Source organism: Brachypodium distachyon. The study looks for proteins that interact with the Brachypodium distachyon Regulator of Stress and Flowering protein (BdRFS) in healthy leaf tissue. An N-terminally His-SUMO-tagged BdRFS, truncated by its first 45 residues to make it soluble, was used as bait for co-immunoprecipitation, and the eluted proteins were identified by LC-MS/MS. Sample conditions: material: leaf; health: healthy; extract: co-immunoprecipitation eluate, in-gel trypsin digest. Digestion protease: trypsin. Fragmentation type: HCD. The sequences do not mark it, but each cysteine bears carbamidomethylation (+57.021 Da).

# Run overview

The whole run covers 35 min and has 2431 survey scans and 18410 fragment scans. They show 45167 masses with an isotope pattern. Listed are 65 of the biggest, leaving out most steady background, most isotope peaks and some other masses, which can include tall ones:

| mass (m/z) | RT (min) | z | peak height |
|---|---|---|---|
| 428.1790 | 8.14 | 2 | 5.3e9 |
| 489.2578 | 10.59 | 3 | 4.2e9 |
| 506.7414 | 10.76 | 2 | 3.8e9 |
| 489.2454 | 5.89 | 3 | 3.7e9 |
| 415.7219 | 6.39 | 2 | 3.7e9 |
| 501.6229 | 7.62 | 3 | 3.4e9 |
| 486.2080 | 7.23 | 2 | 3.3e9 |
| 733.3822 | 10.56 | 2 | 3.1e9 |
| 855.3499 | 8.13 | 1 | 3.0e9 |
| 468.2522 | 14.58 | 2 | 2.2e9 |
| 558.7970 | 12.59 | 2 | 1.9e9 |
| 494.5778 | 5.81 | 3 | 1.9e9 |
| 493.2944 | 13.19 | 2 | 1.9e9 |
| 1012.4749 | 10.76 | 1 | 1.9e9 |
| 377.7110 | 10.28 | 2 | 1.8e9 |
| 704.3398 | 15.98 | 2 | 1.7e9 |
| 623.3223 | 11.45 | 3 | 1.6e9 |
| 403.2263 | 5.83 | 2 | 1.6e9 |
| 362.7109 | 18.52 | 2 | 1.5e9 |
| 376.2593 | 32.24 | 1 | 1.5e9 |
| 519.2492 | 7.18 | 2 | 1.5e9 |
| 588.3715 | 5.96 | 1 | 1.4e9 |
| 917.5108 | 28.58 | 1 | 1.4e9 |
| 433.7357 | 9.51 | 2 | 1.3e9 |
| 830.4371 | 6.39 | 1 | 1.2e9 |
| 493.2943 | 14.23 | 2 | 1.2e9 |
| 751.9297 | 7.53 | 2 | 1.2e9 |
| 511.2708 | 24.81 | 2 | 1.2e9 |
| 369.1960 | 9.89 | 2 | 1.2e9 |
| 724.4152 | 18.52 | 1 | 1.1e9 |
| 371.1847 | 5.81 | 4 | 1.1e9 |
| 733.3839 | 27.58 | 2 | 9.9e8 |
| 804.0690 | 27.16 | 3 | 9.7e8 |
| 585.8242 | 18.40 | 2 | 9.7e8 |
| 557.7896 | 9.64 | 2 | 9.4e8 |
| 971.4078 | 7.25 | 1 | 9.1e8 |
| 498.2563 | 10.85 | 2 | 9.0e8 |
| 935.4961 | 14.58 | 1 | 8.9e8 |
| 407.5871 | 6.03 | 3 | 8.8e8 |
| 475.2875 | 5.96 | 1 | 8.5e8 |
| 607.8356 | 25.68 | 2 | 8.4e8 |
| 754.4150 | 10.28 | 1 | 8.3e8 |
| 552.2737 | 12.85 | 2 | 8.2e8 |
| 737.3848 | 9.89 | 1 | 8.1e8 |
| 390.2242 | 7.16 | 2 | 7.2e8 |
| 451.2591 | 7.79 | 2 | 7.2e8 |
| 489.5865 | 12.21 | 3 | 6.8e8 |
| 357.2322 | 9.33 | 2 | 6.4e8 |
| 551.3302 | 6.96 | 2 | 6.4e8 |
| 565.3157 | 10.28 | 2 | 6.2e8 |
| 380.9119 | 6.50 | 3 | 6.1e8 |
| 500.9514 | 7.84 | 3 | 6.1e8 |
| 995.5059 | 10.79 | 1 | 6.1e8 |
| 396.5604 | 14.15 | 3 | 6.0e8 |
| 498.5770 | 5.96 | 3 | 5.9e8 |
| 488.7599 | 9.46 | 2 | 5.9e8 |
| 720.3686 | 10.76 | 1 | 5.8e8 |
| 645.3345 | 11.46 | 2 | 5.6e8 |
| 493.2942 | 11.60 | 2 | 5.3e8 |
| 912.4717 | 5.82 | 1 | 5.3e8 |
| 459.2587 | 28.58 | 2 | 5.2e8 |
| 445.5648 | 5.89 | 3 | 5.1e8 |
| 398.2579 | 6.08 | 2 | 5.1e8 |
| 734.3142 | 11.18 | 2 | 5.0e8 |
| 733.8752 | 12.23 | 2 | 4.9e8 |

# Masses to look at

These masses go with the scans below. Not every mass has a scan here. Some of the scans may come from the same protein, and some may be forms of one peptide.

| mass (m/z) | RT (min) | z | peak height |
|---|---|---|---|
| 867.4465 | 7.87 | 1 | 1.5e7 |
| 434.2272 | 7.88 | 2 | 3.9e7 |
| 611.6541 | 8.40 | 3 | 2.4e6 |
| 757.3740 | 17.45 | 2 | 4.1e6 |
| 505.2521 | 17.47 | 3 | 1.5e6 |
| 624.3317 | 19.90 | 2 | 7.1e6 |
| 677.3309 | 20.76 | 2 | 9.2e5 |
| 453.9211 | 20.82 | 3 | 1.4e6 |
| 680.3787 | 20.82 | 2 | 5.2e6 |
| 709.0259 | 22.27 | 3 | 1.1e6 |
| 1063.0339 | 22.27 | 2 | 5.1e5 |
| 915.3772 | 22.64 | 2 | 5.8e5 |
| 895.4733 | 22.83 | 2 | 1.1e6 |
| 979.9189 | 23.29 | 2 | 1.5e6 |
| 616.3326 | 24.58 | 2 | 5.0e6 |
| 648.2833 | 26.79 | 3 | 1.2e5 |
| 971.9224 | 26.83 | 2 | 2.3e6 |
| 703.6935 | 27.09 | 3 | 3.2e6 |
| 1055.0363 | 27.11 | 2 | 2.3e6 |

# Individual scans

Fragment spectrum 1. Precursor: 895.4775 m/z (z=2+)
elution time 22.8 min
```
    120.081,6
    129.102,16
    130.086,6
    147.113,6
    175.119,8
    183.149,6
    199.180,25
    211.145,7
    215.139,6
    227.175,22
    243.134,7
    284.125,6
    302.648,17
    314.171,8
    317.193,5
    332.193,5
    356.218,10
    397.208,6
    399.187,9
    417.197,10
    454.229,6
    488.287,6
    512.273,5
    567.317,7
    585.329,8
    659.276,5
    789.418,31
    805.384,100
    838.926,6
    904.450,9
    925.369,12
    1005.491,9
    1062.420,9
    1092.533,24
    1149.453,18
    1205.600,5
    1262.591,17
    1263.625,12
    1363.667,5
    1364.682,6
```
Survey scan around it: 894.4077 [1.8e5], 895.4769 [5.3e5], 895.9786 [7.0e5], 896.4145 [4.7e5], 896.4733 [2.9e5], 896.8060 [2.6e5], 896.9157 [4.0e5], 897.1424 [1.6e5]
Ions assigned: 120.081 -> Imm-F | 129.102 -> y1-H2O | 130.086 -> y1-NH3 | 147.113 -> y1 | 199.180 -> a2 | 215.139 -> internal LE-CO | 227.175 -> b2 | 243.134 -> internal LE | 314.171 -> internal LEA | 332.193 -> y3 | 356.218 -> b3 | 567.317 -> b6-H2O | 585.329 -> b6 | 805.384 -> y8 | 838.926 -> y17++ | 904.450 -> y9 | 1005.491 -> y10 | 1092.533 -> y11
Proposed peptide: LLEATGISTVPGS(fo)GFGQK
Reliability: 0.85

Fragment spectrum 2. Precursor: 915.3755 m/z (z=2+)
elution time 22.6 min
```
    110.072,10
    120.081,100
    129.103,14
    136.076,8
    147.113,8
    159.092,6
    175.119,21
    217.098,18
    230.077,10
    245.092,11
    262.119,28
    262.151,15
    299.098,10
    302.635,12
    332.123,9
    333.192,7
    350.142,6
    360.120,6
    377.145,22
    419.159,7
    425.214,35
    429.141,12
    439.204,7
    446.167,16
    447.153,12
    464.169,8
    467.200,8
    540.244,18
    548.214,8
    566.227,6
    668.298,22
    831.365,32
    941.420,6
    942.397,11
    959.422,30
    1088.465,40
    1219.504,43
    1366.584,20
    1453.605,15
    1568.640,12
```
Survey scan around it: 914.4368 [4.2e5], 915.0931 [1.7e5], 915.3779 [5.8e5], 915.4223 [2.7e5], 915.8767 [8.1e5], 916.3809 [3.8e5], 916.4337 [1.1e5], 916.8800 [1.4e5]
Ions assigned: 120.081 -> Imm-F | 136.076 -> Imm-Y | 175.119 -> y1 | 230.077 -> internal ND | 245.092 -> b2-NH3 | 262.119 -> b2 | 262.151 -> y2 | 360.120 -> b3-NH3 | 377.145 -> b3 | 425.214 -> y3 | 446.167 -> b4-H2O | 447.153 -> b4-NH3 | 540.244 -> y4 | 668.298 -> y5 | 831.365 -> y6 | 941.420 -> y7-H2O | 942.397 -> y7-NH3 | 959.422 -> y7 | 1088.465 -> y8 | 1219.504 -> y9 | 1366.584 -> y10 | 1453.605 -> y11 | 1568.640 -> y12
Proposed peptide: FNDSFMEQYQDYSR
Reliability: 0.99

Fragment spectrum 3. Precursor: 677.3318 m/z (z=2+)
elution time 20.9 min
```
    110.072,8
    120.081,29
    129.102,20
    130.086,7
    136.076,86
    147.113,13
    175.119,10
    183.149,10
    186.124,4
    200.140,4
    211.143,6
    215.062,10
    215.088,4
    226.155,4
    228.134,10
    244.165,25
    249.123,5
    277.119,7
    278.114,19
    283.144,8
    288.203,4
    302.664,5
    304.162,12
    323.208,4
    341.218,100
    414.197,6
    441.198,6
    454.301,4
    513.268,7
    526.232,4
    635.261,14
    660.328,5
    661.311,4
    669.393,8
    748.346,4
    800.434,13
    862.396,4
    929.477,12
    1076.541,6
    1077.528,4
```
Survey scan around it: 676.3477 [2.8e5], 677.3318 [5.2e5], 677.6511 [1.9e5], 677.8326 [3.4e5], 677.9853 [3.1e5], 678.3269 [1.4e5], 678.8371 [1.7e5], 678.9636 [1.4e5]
Ions assigned: 120.081 -> Imm-F | 129.102 -> y1-H2O | 130.086 -> y1-NH3 | 136.076 -> Imm-Y | 147.113 -> y1 | 183.149 -> internal IP-CO | 200.140 -> internal NI-CO | 211.143 -> internal IP | 226.155 -> y2-H2O | 228.134 -> internal NI | 244.165 -> y2 | 249.123 -> internal FE-CO | 277.119 -> internal FE | 278.114 -> b3 | 323.208 -> y3-H2O | 341.218 -> y3 | 454.301 -> y4 | 669.393 -> y6 | 800.434 -> y7 | 929.477 -> y8 | 1076.541 -> y9
Proposed peptide: GGYFEMTNIPPK
Reliability: 0.99

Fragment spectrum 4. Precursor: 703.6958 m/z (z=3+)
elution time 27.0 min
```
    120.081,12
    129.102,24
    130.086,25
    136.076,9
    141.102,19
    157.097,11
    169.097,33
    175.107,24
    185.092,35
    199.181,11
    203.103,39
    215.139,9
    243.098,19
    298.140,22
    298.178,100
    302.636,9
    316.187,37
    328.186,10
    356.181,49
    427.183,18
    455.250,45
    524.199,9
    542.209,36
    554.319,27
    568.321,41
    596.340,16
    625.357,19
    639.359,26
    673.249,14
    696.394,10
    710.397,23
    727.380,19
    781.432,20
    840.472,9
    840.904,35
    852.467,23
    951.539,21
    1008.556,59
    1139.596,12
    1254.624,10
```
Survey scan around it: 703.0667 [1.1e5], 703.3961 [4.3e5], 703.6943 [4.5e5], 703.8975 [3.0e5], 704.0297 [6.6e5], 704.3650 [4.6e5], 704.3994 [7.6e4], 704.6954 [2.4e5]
Ions assigned: 120.081 -> Imm-F | 129.102 -> y1-H2O | 130.086 -> y1-NH3 | 141.102 -> internal PA-CO | 169.097 -> internal PA | 175.107 -> a2 | 185.092 -> b2-H2O | 203.103 -> b2 | 215.139 -> internal TI | 298.140 -> internal PAE | 298.178 -> b3-H2O | 316.187 -> b3 | 427.183 -> internal PAEE | 542.209 -> internal PAEED | 596.340 -> y5 | 673.249 -> internal PAEEDM | 727.380 -> y6 | 840.472 -> y7 | 840.904 -> y15++ | 1008.556 -> y9 | 1139.596 -> y10 | 1254.624 -> y11
Proposed peptide: TTILPAEEDMPAIMSSFKK
Reliability: 0.99

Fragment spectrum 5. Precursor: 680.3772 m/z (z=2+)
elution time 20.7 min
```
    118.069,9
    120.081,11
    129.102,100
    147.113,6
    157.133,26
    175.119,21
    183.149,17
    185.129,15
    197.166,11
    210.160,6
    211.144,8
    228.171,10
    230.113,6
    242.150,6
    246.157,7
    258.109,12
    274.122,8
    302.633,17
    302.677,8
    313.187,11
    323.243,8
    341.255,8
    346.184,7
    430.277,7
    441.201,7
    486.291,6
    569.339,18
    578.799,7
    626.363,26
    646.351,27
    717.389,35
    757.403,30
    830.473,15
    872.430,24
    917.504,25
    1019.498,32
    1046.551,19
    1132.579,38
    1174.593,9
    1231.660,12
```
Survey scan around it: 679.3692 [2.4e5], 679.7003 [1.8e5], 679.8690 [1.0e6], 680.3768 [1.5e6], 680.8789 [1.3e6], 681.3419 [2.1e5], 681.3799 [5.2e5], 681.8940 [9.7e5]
Ions assigned: 120.081 -> Imm-F | 175.119 -> y1 | 210.160 -> b2-H2O | 211.144 -> b2-NH3 | 228.171 -> b2 | 323.243 -> b3-H2O | 341.255 -> b3 | 569.339 -> y5 | 626.363 -> y6 | 757.403 -> y7 | 872.430 -> y8 | 1019.498 -> y9 | 1132.579 -> y10 | 1231.660 -> y11
Proposed peptide: KVLFDMGPPISR
Reliability: 0.99

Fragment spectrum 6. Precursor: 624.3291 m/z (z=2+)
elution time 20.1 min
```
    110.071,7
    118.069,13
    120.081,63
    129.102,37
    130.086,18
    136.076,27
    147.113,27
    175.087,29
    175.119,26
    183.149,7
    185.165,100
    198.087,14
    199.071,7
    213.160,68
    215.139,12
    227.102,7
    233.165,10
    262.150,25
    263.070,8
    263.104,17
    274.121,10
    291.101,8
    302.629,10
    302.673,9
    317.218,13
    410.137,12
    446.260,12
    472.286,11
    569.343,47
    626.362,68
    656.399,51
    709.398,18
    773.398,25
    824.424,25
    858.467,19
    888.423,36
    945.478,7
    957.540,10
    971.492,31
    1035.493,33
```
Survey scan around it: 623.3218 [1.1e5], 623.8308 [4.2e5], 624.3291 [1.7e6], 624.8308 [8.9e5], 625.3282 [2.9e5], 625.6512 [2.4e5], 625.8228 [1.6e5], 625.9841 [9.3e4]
Relative to scan 5, the neutral mass is about 112.10 Da lighter. The peaks in common include that scan's y1, y5 and y6.
Ions assigned: 120.081 -> Imm-F | 175.119 -> y1 | 185.165 -> a2 | 213.160 -> b2 | 262.150 -> y2 | 263.070 -> internal DM(ox) | 263.104 -> internal FD | 410.137 -> internal FDM(ox) | 472.286 -> y4 | 569.343 -> y5 | 626.362 -> y6 | 709.398 -> y7-CH4SO | 773.398 -> y7 | 824.424 -> y8-CH4SO | 888.423 -> y8 | 971.492 -> y9-CH4SO | 1035.493 -> y9
Proposed peptide: VLFDM(ox)GPPISR
Reliability: 0.99

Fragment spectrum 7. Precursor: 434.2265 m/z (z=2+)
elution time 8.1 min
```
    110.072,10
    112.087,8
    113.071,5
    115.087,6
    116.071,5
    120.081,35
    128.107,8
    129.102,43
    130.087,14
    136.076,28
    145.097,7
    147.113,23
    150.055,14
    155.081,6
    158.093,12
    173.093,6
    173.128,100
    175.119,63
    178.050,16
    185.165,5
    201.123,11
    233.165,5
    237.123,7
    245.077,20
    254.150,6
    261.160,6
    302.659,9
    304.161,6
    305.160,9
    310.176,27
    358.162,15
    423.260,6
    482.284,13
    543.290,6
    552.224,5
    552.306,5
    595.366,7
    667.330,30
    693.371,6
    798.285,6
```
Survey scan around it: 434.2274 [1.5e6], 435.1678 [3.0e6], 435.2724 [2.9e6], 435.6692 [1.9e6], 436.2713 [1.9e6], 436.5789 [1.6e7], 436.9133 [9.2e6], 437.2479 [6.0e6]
Ions assigned: 129.102 -> y1-H2O | 130.087 -> y1-NH3 | 136.076 -> Imm-Y | 147.113 -> y1 | 173.128 -> a2 | 201.123 -> b2 | 310.176 -> y2 | 358.162 -> internal DEI | 423.260 -> y3 | 552.306 -> y4 | 667.330 -> y5
Proposed peptide: TVDEIYK
Reliability: 0.99

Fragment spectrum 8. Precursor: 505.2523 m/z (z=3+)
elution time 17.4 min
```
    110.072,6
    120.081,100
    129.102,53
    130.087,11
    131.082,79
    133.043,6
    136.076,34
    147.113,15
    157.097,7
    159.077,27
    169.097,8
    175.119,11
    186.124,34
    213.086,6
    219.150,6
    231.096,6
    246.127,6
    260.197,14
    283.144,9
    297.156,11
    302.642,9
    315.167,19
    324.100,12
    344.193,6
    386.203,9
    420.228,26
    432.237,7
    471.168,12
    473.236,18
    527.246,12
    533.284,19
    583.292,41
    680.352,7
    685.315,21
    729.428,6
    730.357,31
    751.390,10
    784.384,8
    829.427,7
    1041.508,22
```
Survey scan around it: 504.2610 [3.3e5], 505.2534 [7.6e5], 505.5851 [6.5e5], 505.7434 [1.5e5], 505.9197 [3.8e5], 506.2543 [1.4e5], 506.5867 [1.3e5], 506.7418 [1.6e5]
Ions assigned: 120.081 -> Imm-F | 129.102 -> y1-H2O | 130.087 -> y1-NH3 | 131.082 -> a2 | 133.043 -> Imm-C(cam) | 136.076 -> Imm-Y | 147.113 -> y1 | 159.077 -> b2 | 186.124 -> internal GK | 213.086 -> internal PD | 260.197 -> y2 | 297.156 -> internal GKE-H2O | 315.167 -> internal GKE | 324.100 -> internal YC | 344.193 -> b4 | 386.203 -> internal AGKE | 420.228 -> y3 | 471.168 -> internal FYC | 473.236 -> b5 | 583.292 -> y4 | 685.315 -> b7 | 730.357 -> y5 | 784.384 -> b8 | 829.427 -> y6 | 1041.508 -> y8
Proposed peptide: SAGKEPDVFYCLK
Reliability: 0.99

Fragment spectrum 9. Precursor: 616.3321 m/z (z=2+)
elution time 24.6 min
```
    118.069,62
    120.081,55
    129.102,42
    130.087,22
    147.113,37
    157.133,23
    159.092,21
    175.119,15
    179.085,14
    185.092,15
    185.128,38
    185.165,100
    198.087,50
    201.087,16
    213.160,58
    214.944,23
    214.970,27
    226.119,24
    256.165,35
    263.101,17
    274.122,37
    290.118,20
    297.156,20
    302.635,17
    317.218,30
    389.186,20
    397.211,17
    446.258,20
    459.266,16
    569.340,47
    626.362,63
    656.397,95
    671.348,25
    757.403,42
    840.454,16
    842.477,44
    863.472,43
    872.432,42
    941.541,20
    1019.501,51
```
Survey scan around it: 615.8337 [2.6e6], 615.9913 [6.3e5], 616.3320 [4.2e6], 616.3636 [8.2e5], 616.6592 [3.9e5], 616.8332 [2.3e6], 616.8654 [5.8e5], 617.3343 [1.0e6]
Against scan 6, the neutral mass is about 15.99 Da lighter. Recurring here: scan 6's b2, y1, y5 and y6. Shifted by that mass: scan 6's y7 to 757.403, y8 to 872.432, y9 to 1019.501.
Ions assigned: 120.081 -> Imm-F | 175.119 -> y1 | 185.165 -> a2 | 213.160 -> b2 | 569.340 -> y5 | 626.362 -> y6 | 757.403 -> y7 | 872.432 -> y8 | 1019.501 -> y9
Proposed peptide: VLFDMGPPISR
Reliability: 0.99

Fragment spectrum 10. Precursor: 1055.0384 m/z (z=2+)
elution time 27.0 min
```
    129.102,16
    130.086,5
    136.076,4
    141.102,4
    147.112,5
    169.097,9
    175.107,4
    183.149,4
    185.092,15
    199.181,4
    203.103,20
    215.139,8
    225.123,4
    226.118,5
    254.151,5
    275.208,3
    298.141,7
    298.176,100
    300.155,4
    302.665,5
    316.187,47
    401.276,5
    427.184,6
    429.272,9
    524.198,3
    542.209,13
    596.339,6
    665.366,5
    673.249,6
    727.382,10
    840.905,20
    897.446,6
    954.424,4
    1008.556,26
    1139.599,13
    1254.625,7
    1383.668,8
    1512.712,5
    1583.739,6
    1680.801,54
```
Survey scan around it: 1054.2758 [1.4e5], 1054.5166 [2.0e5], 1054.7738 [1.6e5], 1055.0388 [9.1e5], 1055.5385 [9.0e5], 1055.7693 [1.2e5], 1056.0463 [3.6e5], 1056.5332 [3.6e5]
The same neutral mass as scan 4, in a different charge state and at about the same time. Shared peaks include scan 4's b2, b3, y5, y6, y9, y10, y11 and y15++.
Ions assigned: 129.102 -> y1-H2O | 130.086 -> y1-NH3 | 141.102 -> internal PA-CO | 147.112 -> y1 | 169.097 -> internal PA | 175.107 -> a2 | 185.092 -> b2-H2O | 203.103 -> b2 | 215.139 -> internal TI | 275.208 -> y2 | 298.141 -> internal PAE | 298.176 -> b3-H2O | 316.187 -> b3 | 401.276 -> a4 | 427.184 -> internal PAEE | 429.272 -> b4 | 542.209 -> internal PAEED | 596.339 -> y5 | 673.249 -> internal PAEEDM | 727.382 -> y6 | 840.905 -> y15++ | 897.446 -> y16++ | 1008.556 -> y9 | 1139.599 -> y10 | 1254.625 -> y11 | 1383.668 -> y12 | 1512.712 -> y13 | 1583.739 -> y14 | 1680.801 -> y15
Proposed peptide: TTILPAEEDMPAIMSSFKK
Reliability: 0.99

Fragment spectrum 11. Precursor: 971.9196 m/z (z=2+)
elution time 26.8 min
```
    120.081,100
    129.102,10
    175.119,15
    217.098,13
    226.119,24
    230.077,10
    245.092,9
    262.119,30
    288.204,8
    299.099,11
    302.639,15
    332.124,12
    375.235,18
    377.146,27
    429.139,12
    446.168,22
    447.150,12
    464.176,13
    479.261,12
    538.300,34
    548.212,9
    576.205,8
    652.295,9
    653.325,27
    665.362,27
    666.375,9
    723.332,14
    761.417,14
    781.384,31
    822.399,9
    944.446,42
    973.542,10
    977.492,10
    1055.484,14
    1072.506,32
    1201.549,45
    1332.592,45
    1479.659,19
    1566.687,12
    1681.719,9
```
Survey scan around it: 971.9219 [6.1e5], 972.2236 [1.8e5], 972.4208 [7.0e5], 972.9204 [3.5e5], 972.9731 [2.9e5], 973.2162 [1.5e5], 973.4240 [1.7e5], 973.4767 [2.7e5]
Compared with scan 2, the neutral mass is about 113.09 Da heavier. Shared peaks include scan 2's b2 and b3. Moved by the same mass: scan 2's y1 to 288.204 (y2 here), y2 to 375.235 (y3 here), y3 to 538.300 (y4 here), y4 to 653.325 (y5 here), y5 to 781.384 (y6 here).
Ions assigned: 120.081 -> Imm-F | 230.077 -> internal ND | 245.092 -> b2-NH3 | 262.119 -> b2 | 288.204 -> y2 | 375.235 -> y3 | 377.146 -> b3 | 446.168 -> b4-H2O | 447.150 -> b4-NH3 | 464.176 -> b4 | 538.300 -> y4 | 653.325 -> y5 | 781.384 -> y6 | 944.446 -> y7 | 1055.484 -> y8-NH3 | 1072.506 -> y8 | 1201.549 -> y9 | 1332.592 -> y10 | 1479.659 -> y11 | 1566.687 -> y12 | 1681.719 -> y13
Proposed peptide: FNDSFMEQYQDYSRL
Reliability: 0.99

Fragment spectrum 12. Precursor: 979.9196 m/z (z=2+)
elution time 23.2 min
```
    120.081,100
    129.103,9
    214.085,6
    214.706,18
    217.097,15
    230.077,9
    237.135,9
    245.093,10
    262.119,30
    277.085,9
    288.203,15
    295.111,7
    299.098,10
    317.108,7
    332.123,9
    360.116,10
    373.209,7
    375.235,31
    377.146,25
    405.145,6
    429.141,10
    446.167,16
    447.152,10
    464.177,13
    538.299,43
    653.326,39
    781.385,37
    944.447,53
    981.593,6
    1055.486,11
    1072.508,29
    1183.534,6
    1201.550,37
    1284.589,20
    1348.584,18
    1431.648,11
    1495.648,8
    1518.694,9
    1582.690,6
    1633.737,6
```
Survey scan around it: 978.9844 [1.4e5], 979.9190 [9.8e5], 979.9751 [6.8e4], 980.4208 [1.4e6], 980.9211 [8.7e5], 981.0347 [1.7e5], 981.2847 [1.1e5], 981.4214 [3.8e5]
Compared with scan 11, the neutral mass is about 16.00 Da heavier. Shared peaks include scan 11's y2, y3, y4, y5, y6, y7, y8 and y9. Moved by the same mass: that scan's y10 to 1348.584, y11 to 1495.648, y12 to 1582.690.
Ions assigned: 120.081 -> Imm-F | 230.077 -> internal ND | 245.093 -> b2-NH3 | 262.119 -> b2 | 277.085 -> internal M(ox)E | 288.203 -> y2 | 295.111 -> internal FM(ox) | 299.098 -> internal NDS-H2O | 317.108 -> internal NDS | 360.116 -> b3-NH3 | 375.235 -> y3 | 377.146 -> b3 | 405.145 -> internal M(ox)EQ | 446.167 -> b4-H2O | 447.152 -> b4-NH3 | 464.177 -> b4 | 538.299 -> y4 | 653.326 -> y5 | 781.385 -> y6 | 944.447 -> y7 | 1055.486 -> y8-NH3 | 1072.508 -> y8 | 1183.534 -> y9-H2O | 1201.550 -> y9 | 1284.589 -> y10-CH4SO | 1348.584 -> y10 | 1431.648 -> y11-CH4SO | 1495.648 -> y11 | 1518.694 -> y12-CH4SO | 1582.690 -> y12
Proposed peptide: FNDSFM(ox)EQYQDYSRL
Reliability: 0.99

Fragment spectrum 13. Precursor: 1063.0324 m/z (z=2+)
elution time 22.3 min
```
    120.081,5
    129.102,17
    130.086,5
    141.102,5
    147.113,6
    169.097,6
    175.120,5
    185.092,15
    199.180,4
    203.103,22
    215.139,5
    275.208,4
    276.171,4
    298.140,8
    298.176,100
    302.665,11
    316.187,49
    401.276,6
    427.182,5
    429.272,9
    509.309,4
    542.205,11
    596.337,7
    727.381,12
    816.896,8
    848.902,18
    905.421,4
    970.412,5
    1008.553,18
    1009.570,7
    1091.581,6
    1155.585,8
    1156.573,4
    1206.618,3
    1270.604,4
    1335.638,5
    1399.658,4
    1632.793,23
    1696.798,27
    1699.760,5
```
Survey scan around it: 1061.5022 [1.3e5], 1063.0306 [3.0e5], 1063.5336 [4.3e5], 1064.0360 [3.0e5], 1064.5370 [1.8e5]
Against scan 4, this peptide measures about 15.98 Da heavier. Shared peaks include that scan's b2, b3, y5, y6 and y9. Moved by the same mass, divided by the ion's charge: that scan's y10 to 1155.585, y11 to 1270.604, y15++ to 848.902.
Ions assigned: 120.081 -> Imm-F | 129.102 -> y1-H2O | 130.086 -> y1-NH3 | 141.102 -> internal PA-CO | 147.113 -> y1 | 169.097 -> internal PA | 185.092 -> b2-H2O | 203.103 -> b2 | 215.139 -> internal TI | 275.208 -> y2 | 276.171 -> internal FK | 298.140 -> internal PAE | 298.176 -> b3-H2O | 316.187 -> b3 | 401.276 -> a4 | 427.182 -> internal PAEE | 429.272 -> b4 | 509.309 -> y4 | 596.337 -> y5 | 727.381 -> y6 | 816.896 -> y15-CH4SO++ | 848.902 -> y15++ | 1008.553 -> y9 | 1155.585 -> y10 | 1206.618 -> y11-CH4SO | 1270.604 -> y11 | 1399.658 -> y12 | 1632.793 -> y15-CH4SO | 1696.798 -> y15
Proposed peptide: TTILPAEEDM(ox)PAIMSSFKK
Reliability: 0.99

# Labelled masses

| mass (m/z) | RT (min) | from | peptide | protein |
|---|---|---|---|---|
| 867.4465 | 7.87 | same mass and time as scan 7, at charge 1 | TVDEIYK | Alanine aminotransferase 2 (A0A2K2DSF5) |
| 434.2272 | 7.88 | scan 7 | TVDEIYK | Alanine aminotransferase 2 (A0A2K2DSF5) |
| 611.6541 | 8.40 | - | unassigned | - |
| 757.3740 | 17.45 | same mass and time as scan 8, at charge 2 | SAGKEPDVFYCLK | Alanine aminotransferase 2 (A0A2K2DSF5) |
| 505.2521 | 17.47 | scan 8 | SAGKEPDVFYCLK | Alanine aminotransferase 2 (A0A2K2DSF5) |
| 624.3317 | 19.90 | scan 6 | VLFDM(ox)GPPISR | Alanine aminotransferase 2 (A0A2K2DSF5) |
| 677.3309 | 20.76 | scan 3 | GGYFEMTNIPPK | Alanine aminotransferase 2 (A0A2K2DSF5) |
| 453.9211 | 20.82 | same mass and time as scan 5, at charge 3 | KVLFDMGPPISR | Alanine aminotransferase 2 (A0A2K2DSF5) |
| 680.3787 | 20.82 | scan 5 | KVLFDMGPPISR | Alanine aminotransferase 2 (A0A2K2DSF5) |
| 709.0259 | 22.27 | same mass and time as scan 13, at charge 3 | TTILPAEEDM(ox)PAIMSSFKK | Alanine aminotransferase 2 (A0A2K2DSF5) |
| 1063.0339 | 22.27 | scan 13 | TTILPAEEDM(ox)PAIMSSFKK | Alanine aminotransferase 2 (A0A2K2DSF5) |
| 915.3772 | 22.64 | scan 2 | FNDSFMEQYQDYSR | Alanine aminotransferase 2 (A0A2K2DSF5) |
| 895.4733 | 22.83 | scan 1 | LLEATGISTVPGS(fo)GFGQK | Alanine aminotransferase 2 (A0A2K2DSF5) |
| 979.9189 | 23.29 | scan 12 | FNDSFM(ox)EQYQDYSRL | Alanine aminotransferase 2 (A0A2K2DSF5) |
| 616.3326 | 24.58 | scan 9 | VLFDMGPPISR | Alanine aminotransferase 2 (A0A2K2DSF5) |
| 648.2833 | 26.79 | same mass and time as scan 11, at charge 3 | FNDSFMEQYQDYSRL | Alanine aminotransferase 2 (A0A2K2DSF5) |
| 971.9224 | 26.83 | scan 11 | FNDSFMEQYQDYSRL | Alanine aminotransferase 2 (A0A2K2DSF5) |
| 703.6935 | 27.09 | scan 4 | TTILPAEEDMPAIMSSFKK | Alanine aminotransferase 2 (A0A2K2DSF5) |
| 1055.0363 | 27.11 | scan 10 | TTILPAEEDMPAIMSSFKK | Alanine aminotransferase 2 (A0A2K2DSF5) |

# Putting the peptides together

- Scans 1, 2, 3, 4, 5, 6, 7, 8, 9, 10, 11, 12 and 13: 9 peptides of Alanine aminotransferase 2 (BRADI_1g59220v3, A0A2K2DSF5). These scans cover residues 268-279, 301-319, 407-437 and 445-478 of its 478 residues.